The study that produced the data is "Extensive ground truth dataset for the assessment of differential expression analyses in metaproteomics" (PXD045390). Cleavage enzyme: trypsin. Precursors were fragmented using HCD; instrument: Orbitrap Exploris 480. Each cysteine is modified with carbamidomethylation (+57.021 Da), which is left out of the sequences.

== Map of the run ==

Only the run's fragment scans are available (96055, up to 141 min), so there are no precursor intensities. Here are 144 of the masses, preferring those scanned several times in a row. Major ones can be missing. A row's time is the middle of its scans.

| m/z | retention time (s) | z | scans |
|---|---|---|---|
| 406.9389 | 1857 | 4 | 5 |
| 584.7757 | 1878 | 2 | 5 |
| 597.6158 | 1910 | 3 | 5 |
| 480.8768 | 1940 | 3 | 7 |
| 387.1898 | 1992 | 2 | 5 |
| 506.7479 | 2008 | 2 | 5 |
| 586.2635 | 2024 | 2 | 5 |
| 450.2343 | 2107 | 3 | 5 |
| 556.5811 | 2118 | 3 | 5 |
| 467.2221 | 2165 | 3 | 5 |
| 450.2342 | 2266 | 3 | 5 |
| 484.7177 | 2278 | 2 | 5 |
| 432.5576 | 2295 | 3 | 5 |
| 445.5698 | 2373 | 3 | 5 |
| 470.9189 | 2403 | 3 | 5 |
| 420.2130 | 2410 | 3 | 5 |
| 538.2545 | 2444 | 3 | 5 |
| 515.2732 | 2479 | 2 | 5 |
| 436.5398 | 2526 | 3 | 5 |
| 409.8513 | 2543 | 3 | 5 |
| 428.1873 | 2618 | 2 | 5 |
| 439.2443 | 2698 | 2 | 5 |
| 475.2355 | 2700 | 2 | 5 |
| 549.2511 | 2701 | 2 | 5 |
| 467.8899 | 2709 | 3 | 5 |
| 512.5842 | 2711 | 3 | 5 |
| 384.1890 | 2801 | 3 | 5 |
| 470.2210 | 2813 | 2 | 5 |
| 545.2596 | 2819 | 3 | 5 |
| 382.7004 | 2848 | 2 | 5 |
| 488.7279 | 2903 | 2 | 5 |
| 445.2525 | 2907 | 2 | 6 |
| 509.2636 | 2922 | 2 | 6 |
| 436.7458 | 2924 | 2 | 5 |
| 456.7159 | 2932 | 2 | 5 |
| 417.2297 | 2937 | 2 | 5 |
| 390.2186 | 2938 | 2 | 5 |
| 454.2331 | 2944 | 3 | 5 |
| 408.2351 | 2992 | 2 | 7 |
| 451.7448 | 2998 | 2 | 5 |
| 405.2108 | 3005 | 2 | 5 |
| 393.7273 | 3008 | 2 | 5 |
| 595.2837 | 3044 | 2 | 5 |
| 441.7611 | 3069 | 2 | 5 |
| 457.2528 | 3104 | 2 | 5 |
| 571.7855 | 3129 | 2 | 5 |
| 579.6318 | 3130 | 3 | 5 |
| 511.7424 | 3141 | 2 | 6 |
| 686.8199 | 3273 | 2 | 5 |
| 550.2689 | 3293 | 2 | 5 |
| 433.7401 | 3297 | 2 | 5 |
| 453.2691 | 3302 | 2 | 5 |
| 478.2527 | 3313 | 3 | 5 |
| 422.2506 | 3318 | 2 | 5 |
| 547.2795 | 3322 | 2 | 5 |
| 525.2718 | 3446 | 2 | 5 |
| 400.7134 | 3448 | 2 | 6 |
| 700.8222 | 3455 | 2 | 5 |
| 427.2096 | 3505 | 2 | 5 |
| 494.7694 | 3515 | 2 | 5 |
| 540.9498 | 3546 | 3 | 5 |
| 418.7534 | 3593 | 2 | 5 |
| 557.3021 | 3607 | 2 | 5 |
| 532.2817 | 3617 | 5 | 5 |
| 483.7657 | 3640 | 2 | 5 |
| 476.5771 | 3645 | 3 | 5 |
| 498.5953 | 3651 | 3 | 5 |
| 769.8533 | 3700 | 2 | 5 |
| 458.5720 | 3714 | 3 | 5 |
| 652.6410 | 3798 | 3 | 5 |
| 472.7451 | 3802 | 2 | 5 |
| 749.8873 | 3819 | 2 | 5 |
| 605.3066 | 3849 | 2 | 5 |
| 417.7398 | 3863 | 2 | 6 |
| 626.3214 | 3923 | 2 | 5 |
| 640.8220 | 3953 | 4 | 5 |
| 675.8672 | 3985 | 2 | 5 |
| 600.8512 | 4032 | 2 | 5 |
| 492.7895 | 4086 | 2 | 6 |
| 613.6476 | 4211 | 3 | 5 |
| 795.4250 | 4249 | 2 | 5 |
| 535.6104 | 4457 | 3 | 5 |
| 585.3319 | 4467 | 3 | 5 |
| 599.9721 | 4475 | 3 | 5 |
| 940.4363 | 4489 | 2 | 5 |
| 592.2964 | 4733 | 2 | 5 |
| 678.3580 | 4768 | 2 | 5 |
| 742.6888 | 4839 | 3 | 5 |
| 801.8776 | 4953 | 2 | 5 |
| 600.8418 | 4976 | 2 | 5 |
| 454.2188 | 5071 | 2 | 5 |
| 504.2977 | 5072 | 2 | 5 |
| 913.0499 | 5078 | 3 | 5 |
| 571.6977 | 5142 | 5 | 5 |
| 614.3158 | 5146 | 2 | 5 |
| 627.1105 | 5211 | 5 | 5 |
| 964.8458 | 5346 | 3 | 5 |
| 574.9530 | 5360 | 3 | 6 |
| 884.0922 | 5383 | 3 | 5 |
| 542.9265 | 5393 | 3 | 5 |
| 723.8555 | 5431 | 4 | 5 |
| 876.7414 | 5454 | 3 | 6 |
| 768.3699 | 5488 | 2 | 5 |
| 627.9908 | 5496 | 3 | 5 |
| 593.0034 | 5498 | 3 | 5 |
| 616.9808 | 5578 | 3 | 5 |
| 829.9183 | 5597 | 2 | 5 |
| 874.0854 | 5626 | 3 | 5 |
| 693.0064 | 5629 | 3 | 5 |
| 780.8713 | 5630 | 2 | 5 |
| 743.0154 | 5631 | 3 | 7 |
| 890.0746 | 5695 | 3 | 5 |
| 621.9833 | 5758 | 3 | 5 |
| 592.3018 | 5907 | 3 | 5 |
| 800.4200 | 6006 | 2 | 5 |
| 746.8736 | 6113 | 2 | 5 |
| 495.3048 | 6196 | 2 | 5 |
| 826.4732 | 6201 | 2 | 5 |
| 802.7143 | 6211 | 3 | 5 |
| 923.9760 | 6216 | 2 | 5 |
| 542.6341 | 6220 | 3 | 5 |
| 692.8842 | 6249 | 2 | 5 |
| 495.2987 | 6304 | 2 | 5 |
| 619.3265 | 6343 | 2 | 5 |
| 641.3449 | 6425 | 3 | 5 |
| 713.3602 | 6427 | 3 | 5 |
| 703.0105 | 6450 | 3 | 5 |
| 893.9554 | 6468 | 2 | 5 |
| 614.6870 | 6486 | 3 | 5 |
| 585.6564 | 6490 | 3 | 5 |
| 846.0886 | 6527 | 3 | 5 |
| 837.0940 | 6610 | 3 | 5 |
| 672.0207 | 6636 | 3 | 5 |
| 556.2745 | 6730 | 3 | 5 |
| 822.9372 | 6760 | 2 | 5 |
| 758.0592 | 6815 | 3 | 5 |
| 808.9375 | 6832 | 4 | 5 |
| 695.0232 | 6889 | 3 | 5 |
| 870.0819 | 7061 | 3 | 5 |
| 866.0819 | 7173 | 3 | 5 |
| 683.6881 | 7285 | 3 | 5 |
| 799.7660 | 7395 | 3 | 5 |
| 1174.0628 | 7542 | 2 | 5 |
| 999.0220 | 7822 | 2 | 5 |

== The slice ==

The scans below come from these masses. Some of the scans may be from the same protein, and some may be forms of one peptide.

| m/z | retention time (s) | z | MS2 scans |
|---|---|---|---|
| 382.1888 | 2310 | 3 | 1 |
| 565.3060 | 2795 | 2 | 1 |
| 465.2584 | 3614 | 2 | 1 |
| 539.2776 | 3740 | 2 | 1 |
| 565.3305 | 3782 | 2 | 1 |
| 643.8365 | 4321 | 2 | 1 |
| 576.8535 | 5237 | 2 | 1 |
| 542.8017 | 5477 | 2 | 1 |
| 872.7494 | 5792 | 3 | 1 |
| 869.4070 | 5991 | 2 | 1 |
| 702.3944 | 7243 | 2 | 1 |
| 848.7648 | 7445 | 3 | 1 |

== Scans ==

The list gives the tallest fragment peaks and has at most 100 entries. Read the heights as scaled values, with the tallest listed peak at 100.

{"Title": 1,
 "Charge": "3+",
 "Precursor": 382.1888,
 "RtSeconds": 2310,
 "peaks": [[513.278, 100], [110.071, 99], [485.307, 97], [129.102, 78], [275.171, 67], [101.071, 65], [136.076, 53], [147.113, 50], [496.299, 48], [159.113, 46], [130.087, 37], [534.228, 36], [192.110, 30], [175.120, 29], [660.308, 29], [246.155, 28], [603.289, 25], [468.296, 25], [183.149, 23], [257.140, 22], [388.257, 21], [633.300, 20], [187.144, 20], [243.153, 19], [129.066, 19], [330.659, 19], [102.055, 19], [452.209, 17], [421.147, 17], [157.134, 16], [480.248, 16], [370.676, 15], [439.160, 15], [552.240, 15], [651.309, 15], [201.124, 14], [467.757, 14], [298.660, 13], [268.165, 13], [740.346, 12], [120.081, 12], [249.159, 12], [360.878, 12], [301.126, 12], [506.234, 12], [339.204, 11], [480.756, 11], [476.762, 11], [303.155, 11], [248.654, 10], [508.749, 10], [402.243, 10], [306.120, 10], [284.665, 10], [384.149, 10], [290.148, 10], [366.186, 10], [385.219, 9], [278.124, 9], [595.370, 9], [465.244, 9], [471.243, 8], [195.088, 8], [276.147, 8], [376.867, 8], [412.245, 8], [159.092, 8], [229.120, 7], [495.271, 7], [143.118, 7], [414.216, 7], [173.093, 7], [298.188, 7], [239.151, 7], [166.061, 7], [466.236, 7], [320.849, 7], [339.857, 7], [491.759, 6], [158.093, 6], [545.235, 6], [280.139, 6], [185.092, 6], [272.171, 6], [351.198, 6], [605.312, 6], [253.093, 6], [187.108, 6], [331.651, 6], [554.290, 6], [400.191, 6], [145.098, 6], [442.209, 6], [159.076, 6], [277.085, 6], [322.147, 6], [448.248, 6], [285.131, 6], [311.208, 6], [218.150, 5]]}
Interpretation: GALYHHFGDK (confidence 99%)
From: TetR family transcriptional regulatory protein (pRL120296, Q1M4G4, Rhizobium johnstonii)
Fragment assignments: 101.071: a2; 110.071: immonium H; 120.081: immonium F; 129.066: b2; 129.102: y1-H2O; 130.087: y1-NH3; 136.076: immonium Y; 147.113: y1; 370.676: y6^2; 414.216: LYH internal; 442.209: b8^2; 452.209: y7^2; 466.236: y4; 508.749: y8^2; 603.289: y5; 740.346: y6
Another precursor seems to contribute: VREQM(+15.99)PIGAK/3 at m/z 382.21, with 218.150: y2; 275.171: y3; 385.219: b3; 388.257: y4; 485.307: y5; 513.278: b4

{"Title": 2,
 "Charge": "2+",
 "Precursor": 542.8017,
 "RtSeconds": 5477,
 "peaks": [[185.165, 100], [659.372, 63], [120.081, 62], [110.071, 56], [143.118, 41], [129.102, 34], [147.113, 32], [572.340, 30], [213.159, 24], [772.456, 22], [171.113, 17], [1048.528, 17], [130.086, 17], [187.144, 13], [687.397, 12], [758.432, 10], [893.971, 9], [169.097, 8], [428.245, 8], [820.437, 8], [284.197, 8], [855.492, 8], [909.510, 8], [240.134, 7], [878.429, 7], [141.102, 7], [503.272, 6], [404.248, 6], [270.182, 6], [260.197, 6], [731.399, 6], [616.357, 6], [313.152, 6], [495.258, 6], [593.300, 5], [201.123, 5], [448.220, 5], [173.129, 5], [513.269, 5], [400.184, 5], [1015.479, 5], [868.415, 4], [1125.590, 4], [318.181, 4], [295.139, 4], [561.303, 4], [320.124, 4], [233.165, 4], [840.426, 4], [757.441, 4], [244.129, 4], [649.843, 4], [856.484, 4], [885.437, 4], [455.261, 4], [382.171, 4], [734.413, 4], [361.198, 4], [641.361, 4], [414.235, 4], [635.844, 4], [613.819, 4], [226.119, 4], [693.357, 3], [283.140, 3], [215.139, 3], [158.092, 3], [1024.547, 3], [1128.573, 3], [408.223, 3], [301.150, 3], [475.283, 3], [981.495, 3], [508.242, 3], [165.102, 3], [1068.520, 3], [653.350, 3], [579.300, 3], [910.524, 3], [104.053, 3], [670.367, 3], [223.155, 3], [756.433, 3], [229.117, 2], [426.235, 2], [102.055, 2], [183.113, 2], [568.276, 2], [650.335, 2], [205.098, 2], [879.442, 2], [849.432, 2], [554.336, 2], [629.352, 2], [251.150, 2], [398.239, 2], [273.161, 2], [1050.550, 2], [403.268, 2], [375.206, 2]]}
Interpretation: LDPAAIAWAR picked at isotope +1 (confidence 75%)
From: Transmembrane cation transporter (pRL120088, Q1M515, Rhizobium johnstonii), if the peptide is right
Fragment assignments: 158.092: y1-NH3; 201.123: a2; 229.117: b2; 428.245: y8^2; 503.272: y4; 616.357: y5; 670.367: y6-NH3; 687.397: y6; 758.432: y7; 820.437: b8-H2O; 855.492: y8

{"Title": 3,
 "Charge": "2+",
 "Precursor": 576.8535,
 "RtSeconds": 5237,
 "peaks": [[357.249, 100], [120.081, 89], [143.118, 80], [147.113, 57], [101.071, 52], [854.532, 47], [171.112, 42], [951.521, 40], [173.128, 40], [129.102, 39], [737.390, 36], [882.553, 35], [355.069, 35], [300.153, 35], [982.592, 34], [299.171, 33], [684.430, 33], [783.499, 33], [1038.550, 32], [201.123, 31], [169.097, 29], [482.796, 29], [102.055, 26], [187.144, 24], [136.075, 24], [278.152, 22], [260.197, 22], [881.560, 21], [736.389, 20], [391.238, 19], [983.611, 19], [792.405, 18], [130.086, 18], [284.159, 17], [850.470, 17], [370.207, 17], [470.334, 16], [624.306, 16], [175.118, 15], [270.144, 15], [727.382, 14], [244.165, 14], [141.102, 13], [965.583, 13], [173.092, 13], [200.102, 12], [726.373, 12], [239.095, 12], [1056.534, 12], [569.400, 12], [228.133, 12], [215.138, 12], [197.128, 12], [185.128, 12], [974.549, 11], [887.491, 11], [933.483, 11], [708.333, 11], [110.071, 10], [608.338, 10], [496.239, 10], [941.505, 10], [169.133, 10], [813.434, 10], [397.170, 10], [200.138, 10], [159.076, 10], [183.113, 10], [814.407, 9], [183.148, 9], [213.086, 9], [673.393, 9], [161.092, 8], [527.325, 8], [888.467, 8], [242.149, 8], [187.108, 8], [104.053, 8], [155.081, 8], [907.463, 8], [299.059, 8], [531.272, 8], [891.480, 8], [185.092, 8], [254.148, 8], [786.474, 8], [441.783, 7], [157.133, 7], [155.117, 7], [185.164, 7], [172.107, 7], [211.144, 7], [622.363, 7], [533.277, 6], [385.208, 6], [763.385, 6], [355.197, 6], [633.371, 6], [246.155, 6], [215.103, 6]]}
Interpretation: AVQAVDVIPLK (confidence 99%)
From: Transglutaminase domain protein (RL4111, Q1MBT3, Rhizobium johnstonii)
Fragment assignments: 101.071: immonium Q; 129.102: y1-H2O; 130.086: y1-NH3; 143.118: a2; 147.113: y1; 171.112: b2; 260.197: y2; 299.171: b3; 357.249: y3; 370.207: b4; 385.208: AVDV internal; 470.334: y4; 482.796: y9-H2O^2; 569.400: y5; 684.430: y6; 783.499: y7; 854.532: y8; 982.592: y9

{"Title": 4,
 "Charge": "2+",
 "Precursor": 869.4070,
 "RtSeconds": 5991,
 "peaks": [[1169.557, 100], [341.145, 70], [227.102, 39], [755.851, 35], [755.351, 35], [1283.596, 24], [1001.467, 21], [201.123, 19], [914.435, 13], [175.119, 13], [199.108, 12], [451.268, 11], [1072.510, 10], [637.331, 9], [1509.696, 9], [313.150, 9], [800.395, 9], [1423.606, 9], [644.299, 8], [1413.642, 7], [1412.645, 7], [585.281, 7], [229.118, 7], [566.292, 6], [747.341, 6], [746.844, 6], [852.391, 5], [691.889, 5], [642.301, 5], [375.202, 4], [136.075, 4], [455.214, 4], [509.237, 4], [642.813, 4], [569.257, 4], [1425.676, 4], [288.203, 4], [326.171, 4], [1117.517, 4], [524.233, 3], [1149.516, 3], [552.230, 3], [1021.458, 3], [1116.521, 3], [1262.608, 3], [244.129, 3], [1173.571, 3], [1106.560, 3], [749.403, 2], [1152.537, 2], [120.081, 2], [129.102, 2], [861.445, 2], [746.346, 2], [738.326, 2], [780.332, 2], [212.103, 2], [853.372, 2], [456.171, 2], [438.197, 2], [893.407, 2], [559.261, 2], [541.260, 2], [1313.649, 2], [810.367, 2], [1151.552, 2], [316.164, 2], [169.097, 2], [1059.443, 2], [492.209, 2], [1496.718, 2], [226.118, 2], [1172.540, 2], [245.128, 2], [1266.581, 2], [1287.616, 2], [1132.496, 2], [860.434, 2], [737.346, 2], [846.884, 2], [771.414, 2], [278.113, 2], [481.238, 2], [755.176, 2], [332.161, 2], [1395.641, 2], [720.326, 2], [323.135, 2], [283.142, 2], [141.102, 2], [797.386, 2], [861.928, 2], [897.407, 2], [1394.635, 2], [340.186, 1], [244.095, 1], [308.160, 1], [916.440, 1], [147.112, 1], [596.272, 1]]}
Interpretation: DLPENPASNYADYIR (confidence 99%)
From: Transmembrane cation transporter (pRL120088, Q1M515, Rhizobium johnstonii)
Fragment assignments: 136.075: immonium Y; 141.102: PA-CO internal; 169.097: PA internal; 175.119: y1; 199.108: PE-CO internal; 201.123: a2; 212.103: NP internal; 227.102: PE internal; 229.118: b2; 244.095: EN internal; 278.113: NY internal; 283.142: NPA internal; 288.203: y2; 308.160: b3-H2O; 323.135: PEN-H2O internal; 326.171: b3; 340.186: LPE internal; 341.145: PEN internal; 438.197: PENP internal; 451.268: y3; 455.214: b4; 509.237: PENPA internal; 541.260: a5; 552.230: b5-NH3; 566.292: y4; 569.257: b5; 585.281: y10^2; 637.331: y5; 642.301: y11^2; 720.326: b7-NH3; 737.346: b7; 746.346: y13-H2O^2; 746.844: y13-NH3^2; 747.341: y13-NH3^2+i; 755.351: y13^2; 755.851: y13^2+i; 800.395: y6; 897.407: y7-NH3; 914.435: y7; 1001.467: y8; 1072.510: y9; 1151.552: y10-H2O; 1152.537: y10-NH3; 1169.557: y10; 1266.581: y11-NH3; 1283.596: y11; 1394.635: y12-H2O; 1395.641: y12-H2O+i; 1412.645: y12; 1413.642: y12+i; 1509.696: y13

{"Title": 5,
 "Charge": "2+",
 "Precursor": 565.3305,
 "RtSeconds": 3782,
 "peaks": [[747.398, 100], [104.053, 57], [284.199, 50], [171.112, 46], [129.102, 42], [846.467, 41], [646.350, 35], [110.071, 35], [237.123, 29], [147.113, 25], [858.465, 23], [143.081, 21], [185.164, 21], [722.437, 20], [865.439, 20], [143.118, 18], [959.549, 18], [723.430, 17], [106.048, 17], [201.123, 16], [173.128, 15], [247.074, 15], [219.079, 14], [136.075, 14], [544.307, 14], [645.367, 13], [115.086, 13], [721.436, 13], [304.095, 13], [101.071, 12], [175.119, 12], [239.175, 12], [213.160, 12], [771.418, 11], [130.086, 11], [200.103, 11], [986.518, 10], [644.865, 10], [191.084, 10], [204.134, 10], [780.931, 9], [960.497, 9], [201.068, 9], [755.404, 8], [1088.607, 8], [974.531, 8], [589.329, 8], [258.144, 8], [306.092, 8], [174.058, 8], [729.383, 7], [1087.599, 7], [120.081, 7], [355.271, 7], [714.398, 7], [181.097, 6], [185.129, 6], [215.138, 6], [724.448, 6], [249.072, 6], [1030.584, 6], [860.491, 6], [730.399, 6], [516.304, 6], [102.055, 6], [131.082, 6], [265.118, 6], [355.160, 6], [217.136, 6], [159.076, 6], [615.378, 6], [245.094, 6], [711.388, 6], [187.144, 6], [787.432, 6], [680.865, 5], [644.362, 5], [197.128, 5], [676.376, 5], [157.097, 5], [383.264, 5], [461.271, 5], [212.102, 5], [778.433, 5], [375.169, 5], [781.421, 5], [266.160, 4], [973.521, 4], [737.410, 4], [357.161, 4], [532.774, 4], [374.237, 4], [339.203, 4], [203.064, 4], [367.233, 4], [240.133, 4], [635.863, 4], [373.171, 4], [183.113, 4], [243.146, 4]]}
Interpretation: VALVTGAGSGIGK (confidence 80%) or VALVTGGASGIGK (confidence 5%)
Fragment assignments (top candidate): 129.102: y1-H2O; 130.086: y1-NH3; 143.118: a2; 147.113: y1; 171.112: b2; 204.134: y2; 240.133: VTG-H2O internal; 258.144: VTG internal; 284.199: b3; 355.271: a4; 374.237: y4; 383.264: b4; 461.271: y5; 589.329: y7; 646.350: y8; 729.383: y9-H2O; 747.398: y9; 846.467: y10; 959.549: y11; 1030.584: y12

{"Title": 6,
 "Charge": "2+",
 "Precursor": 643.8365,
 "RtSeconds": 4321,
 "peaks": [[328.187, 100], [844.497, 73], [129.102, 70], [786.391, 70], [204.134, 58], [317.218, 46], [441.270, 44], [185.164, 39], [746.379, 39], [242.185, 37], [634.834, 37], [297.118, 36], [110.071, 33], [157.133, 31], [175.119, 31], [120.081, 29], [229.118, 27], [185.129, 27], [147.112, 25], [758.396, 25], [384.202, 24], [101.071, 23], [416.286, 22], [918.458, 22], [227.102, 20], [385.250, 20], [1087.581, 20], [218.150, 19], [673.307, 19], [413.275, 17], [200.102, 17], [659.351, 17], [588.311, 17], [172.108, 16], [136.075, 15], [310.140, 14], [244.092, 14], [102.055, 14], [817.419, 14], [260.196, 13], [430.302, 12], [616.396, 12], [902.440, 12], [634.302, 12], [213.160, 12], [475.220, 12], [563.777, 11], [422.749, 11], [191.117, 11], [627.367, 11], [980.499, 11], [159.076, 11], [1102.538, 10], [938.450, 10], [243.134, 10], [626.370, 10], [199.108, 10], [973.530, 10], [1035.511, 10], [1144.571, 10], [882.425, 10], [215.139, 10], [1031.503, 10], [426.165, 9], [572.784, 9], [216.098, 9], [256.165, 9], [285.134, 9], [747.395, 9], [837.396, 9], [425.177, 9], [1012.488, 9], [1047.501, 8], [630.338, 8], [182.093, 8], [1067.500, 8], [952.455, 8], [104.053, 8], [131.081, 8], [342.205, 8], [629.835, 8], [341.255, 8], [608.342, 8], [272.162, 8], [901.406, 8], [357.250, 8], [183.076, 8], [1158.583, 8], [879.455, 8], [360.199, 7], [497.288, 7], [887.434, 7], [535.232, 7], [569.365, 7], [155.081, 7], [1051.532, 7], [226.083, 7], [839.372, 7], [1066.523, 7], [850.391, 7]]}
Interpretation: QANEPMSVLVAK (confidence 90%)
From: Transmembrane cation transporter (pRL120088, Q1M515, Rhizobium johnstonii)
Fragment assignments: 101.071: a1; 102.055: immonium E; 104.053: immonium M; 129.102: y1-H2O; 147.112: y1; 172.108: a2; 182.093: b2-H2O; 183.076: b2-NH3; 200.102: b2; 218.150: y2; 297.118: b3-NH3; 317.218: y3; 413.275: y4-NH3; 422.749: y8^2; 425.177: b4-H2O; 426.165: b4-NH3; 430.302: y4; 616.396: y6; 634.834: precursor-H2O^2; 839.372: b8-H2O; 844.497: y8; 952.455: b9-H2O; 973.530: y9; 1051.532: b10-H2O; 1087.581: y10
Another precursor seems to contribute: MRNDVGLPETASALDNAR/3 at m/z 643.99, with 175.119: y1; 360.199: y3; 588.311: y5; 673.307: b6; 746.379: y7; 786.391: b7; 817.419: y8; 918.458: y9; 1012.488: b9; 1047.501: y10

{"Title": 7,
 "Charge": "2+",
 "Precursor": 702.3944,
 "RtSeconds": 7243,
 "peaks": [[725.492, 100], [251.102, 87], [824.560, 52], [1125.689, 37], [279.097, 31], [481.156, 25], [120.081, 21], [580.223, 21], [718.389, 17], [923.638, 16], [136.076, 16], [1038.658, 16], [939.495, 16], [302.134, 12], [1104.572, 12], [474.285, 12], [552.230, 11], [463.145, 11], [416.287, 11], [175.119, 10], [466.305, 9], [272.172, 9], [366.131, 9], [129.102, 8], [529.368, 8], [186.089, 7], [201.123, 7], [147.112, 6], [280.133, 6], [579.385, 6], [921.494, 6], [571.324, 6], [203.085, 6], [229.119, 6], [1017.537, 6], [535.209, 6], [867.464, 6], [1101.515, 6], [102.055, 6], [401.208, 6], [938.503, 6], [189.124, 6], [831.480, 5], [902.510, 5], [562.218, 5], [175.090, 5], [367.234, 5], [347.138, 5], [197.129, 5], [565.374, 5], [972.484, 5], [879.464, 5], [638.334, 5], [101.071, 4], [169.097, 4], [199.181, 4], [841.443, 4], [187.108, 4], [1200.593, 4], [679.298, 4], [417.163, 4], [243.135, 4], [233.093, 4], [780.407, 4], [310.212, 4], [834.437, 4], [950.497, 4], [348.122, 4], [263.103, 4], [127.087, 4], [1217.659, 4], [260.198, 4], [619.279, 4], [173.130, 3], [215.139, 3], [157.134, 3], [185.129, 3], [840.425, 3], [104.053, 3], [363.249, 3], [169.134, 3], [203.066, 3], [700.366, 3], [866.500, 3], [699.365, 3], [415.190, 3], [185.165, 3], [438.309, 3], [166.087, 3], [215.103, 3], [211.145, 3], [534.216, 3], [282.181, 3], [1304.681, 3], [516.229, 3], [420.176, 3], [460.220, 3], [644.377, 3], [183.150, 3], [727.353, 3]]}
Interpretation: DYSDVVPVIGVLK (confidence 99%)
From: Transglutaminase domain protein (RL4111, Q1MBT3, Rhizobium johnstonii)
Fragment assignments: 129.102: y1-H2O; 136.076: immonium Y; 147.112: y1; 169.134: VP-CO internal; 197.129: VP internal; 203.066: SD internal; 215.103: DV internal; 251.102: a2; 260.198: y2; 279.097: b2; 302.134: SDV internal; 310.212: PVI internal; 348.122: b3-H2O; 363.249: y7^2; 366.131: b3; 367.234: PVIG internal; 416.287: y4; 463.145: b4-H2O; 466.305: PVIGV internal; 481.156: b4; 529.368: y5; 552.230: a5; 562.218: b5-H2O; 579.385: PVIGVL internal; 580.223: b5; 679.298: b6; 725.492: y7; 824.560: y8; 923.638: y9; 1038.658: y10; 1125.689: y11
Another precursor seems to contribute: VSLSDAIFGLEPR/2 at m/z 702.39, with 175.119: y1; 187.108: b2; 272.172: y2; 718.389: y6; 902.510: y8; 1017.537: y9; 1104.572: y10; 1217.659: y11; 1304.681: y12

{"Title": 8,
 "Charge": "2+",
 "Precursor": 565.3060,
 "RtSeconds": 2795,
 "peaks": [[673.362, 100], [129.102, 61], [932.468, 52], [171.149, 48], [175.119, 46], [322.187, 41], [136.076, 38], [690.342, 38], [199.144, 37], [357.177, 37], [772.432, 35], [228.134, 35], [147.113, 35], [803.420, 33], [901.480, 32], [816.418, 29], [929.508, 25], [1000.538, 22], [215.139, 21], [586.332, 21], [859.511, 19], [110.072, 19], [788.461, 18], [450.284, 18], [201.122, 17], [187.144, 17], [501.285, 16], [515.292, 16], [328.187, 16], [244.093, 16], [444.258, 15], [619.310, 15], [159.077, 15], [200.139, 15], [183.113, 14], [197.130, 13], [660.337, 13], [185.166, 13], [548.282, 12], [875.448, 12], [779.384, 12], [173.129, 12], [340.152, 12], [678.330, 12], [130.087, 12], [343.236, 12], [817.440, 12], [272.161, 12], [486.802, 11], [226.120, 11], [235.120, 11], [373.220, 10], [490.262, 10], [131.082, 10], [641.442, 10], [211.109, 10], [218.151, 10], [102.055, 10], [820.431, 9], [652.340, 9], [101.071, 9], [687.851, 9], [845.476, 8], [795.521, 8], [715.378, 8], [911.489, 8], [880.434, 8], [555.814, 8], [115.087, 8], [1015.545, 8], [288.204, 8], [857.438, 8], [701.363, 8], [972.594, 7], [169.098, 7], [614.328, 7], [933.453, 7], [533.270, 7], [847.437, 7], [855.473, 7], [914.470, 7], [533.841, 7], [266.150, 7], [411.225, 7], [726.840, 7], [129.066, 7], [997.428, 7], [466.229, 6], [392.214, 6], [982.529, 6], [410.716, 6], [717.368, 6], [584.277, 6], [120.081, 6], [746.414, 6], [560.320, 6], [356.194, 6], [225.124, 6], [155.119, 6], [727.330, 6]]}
Interpretation: LNEVSAAAPTR picked at isotope +1 (confidence 99%)
From: TetR family transcriptional regulatory protein (pRL120296, Q1M4G4, Rhizobium johnstonii)
Fragment assignments: 102.055: immonium E; 175.119: y1; 200.139: a2; 211.109: b2-NH3; 228.134: b2; 340.152: b3-NH3; 356.194: y3-NH3; 357.177: b3; 373.220: y3; 444.258: y4; 515.292: y5; 586.332: y6; 673.362: y7; 772.432: y8; 901.480: y9

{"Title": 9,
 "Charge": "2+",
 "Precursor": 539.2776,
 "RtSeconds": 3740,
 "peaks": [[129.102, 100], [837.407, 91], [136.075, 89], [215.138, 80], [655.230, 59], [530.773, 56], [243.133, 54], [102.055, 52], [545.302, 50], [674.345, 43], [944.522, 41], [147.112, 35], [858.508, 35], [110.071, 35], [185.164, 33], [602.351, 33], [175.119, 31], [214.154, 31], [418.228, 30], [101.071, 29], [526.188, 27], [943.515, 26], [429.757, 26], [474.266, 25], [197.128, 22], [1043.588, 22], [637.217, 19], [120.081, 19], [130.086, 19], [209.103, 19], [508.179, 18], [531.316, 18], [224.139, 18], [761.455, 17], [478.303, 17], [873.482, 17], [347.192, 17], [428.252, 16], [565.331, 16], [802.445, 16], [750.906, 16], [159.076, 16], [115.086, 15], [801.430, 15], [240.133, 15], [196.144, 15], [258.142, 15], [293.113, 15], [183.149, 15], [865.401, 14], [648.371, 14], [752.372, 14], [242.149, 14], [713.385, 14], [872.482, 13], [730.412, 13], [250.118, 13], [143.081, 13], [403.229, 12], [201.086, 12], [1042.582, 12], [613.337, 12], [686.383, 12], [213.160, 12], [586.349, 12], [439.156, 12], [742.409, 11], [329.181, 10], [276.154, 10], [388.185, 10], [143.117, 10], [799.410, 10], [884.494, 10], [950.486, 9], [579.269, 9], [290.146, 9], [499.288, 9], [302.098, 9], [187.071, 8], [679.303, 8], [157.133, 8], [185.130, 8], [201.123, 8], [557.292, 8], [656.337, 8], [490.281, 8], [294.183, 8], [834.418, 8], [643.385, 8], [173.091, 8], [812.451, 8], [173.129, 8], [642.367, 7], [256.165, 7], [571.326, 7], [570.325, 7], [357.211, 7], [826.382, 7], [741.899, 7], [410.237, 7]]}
Interpretation: no peptide assigned
A peptide near this m/z would explain some peaks: IEAEKVAAAQALAAEK/3 at m/z 538.30, with 147.112: y1; 243.133: b2; 276.154: y2; 347.192: y3; 418.228: y4; 531.316: y5; 602.351: y6; 730.412: y7; 812.451: b8; 872.482: y9; 943.515: y10

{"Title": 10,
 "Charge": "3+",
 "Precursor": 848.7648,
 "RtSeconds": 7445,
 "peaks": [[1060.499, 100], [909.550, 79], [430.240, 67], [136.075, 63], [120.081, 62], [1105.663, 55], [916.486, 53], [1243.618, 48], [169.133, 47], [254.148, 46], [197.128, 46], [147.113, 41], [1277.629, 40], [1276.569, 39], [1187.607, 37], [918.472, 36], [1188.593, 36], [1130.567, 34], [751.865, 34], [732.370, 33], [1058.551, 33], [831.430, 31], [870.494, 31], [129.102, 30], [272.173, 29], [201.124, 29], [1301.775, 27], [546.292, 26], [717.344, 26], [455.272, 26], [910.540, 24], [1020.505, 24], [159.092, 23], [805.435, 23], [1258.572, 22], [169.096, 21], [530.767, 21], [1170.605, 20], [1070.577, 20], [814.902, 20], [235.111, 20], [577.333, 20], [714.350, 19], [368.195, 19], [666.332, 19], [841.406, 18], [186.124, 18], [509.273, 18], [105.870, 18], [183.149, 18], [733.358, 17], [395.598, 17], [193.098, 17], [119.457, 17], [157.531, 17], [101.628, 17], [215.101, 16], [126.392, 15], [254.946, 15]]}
Interpretation: YGINVNAIAPGVVDTPMWDVVDAK (confidence 85%)
From: Sorbitol dehydrogenase (RL0650, Q1MLK9, Rhizobium johnstonii)
Fragment assignments: 129.102: y1-H2O; 136.075: immonium Y; 147.113: y1; 159.092: immonium W; 193.098: a2; 201.124: y2-NH3; 254.148: PGV internal; 530.767: y9^2; 714.350: b7-H2O; 732.370: b7; 814.902: y15^2; 841.406: y16-H2O^2; 916.486: b9; 1060.499: y9; 1070.577: b11; 1258.572: y11-H2O; 1276.569: y11

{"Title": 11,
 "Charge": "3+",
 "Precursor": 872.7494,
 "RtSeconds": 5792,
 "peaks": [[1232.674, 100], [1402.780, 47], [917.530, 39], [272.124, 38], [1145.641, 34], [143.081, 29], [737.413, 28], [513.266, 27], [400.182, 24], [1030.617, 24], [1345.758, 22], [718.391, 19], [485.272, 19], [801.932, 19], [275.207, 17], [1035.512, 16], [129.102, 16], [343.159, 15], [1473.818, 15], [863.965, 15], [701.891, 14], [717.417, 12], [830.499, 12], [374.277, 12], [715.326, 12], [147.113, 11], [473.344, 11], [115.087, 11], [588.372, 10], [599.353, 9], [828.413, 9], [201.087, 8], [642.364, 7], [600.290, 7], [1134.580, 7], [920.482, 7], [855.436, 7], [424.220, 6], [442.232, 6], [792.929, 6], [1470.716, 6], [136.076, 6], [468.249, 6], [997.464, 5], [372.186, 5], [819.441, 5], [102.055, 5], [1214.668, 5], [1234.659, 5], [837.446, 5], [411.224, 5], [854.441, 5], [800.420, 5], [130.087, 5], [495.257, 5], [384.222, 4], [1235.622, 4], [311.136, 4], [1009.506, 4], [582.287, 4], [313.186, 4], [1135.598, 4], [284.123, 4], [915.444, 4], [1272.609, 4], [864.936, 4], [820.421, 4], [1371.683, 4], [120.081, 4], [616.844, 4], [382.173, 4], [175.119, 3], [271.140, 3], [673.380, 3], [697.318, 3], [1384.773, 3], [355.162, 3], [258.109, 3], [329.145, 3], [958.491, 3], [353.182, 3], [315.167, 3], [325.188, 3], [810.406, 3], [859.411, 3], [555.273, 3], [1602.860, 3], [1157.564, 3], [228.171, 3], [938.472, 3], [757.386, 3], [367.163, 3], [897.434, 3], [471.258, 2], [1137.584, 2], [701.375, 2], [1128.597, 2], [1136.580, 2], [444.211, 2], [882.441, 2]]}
Interpretation: INKDFTYDPDATTVDTTPVEAFR (confidence 90%)
From: Transglutaminase domain protein (RL4111, Q1MBT3, Rhizobium johnstonii)
Fragment assignments: 102.055: immonium E; 120.081: immonium F; 136.076: immonium Y; 175.119: y1; 471.258: b4; 718.391: y6; 810.406: y15^2; 819.441: y7; 854.441: a7; 859.411: y16-NH3^2; 882.441: b7; 920.482: y8; 997.464: b8; 1035.512: y9; 1134.580: y10; 1235.622: y11

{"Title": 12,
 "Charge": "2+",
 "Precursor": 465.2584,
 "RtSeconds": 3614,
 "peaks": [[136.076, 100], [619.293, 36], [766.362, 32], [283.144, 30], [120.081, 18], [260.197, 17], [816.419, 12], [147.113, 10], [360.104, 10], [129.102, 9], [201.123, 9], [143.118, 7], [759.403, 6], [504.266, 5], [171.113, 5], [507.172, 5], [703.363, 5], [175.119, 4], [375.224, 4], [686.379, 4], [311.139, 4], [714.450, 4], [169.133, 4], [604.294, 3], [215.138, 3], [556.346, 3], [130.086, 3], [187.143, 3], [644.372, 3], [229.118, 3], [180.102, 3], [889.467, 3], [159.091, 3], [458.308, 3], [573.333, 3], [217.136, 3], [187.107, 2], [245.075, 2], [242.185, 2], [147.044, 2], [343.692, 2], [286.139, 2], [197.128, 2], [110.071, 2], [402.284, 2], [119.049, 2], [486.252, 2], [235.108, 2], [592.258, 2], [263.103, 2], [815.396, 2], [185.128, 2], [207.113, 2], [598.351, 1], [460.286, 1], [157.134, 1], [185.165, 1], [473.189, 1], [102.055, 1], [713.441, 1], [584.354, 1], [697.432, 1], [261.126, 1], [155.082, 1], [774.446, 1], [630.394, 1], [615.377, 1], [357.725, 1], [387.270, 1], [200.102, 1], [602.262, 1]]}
Interpretation: LGDADALVR (confidence 90%)
From: Transmembrane cation transporter (pRL120088, Q1M515, Rhizobium johnstonii)
Fragment assignments: 143.118: a2; 171.113: b2; 175.119: y1; 286.139: b3; 387.270: y3; 458.308: y4; 573.333: y5; 644.372: y6; 759.403: y7; 816.419: y8
Another precursor seems to contribute: YFDEDLK/2 at m/z 465.22, with 147.113: y1; 260.197: y2; 311.139: b2; 375.224: y3; 504.266: y4; 619.293: y5; 766.362: y6

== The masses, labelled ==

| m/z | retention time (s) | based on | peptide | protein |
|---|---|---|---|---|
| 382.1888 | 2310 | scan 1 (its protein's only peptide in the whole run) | GALYHHFGDK | TetR family transcriptional regulatory protein (Q1M4G4) (rests on one peptide) |
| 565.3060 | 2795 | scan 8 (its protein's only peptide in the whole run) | LNEVSAAAPTR picked at isotope +1 | TetR family transcriptional regulatory protein (Q1M4G4) (rests on one peptide) |
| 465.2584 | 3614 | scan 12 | LGDADALVR | Transmembrane cation transporter (Q1M515) |
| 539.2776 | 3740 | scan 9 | not assigned | - |
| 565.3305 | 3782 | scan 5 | VALVTGAGSGIGK (uncertain) | - |
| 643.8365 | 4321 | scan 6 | QANEPMSVLVAK | Transmembrane cation transporter (Q1M515) |
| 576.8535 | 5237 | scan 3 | AVQAVDVIPLK | Transglutaminase domain protein (Q1MBT3) |
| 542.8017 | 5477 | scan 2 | LDPAAIAWAR picked at isotope +1 (uncertain) | Transmembrane cation transporter (Q1M515), if the peptide is right |
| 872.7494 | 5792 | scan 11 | INKDFTYDPDATTVDTTPVEAFR | Transglutaminase domain protein (Q1MBT3) |
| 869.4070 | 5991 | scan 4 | DLPENPASNYADYIR | Transmembrane cation transporter (Q1M515) |
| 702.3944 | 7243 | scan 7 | DYSDVVPVIGVLK | Transglutaminase domain protein (Q1MBT3) |
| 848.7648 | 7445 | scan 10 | YGINVNAIAPGVVDTPMWDVVDAK | Sorbitol dehydrogenase (Q1MLK9) |

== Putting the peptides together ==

- Scans 1 and 8: 2 peptides of TetR family transcriptional regulatory protein (pRL120296, Q1M4G4, Rhizobium johnstonii). These scans cover residues 46-55 and 74-84 of its 199 residues.
- Scans 3, 7 and 11: 3 peptides of Transglutaminase domain protein (RL4111, Q1MBT3, Rhizobium johnstonii). These scans cover residues 156-178, 263-275 and 282-292 of its 292 residues.
- Scans 4, 6 and 12: 3 peptides of Transmembrane cation transporter (pRL120088, Q1M515, Rhizobium johnstonii). These scans cover residues 146-172 and 176-184 of its 351 residues. Scan 2 may belong here too.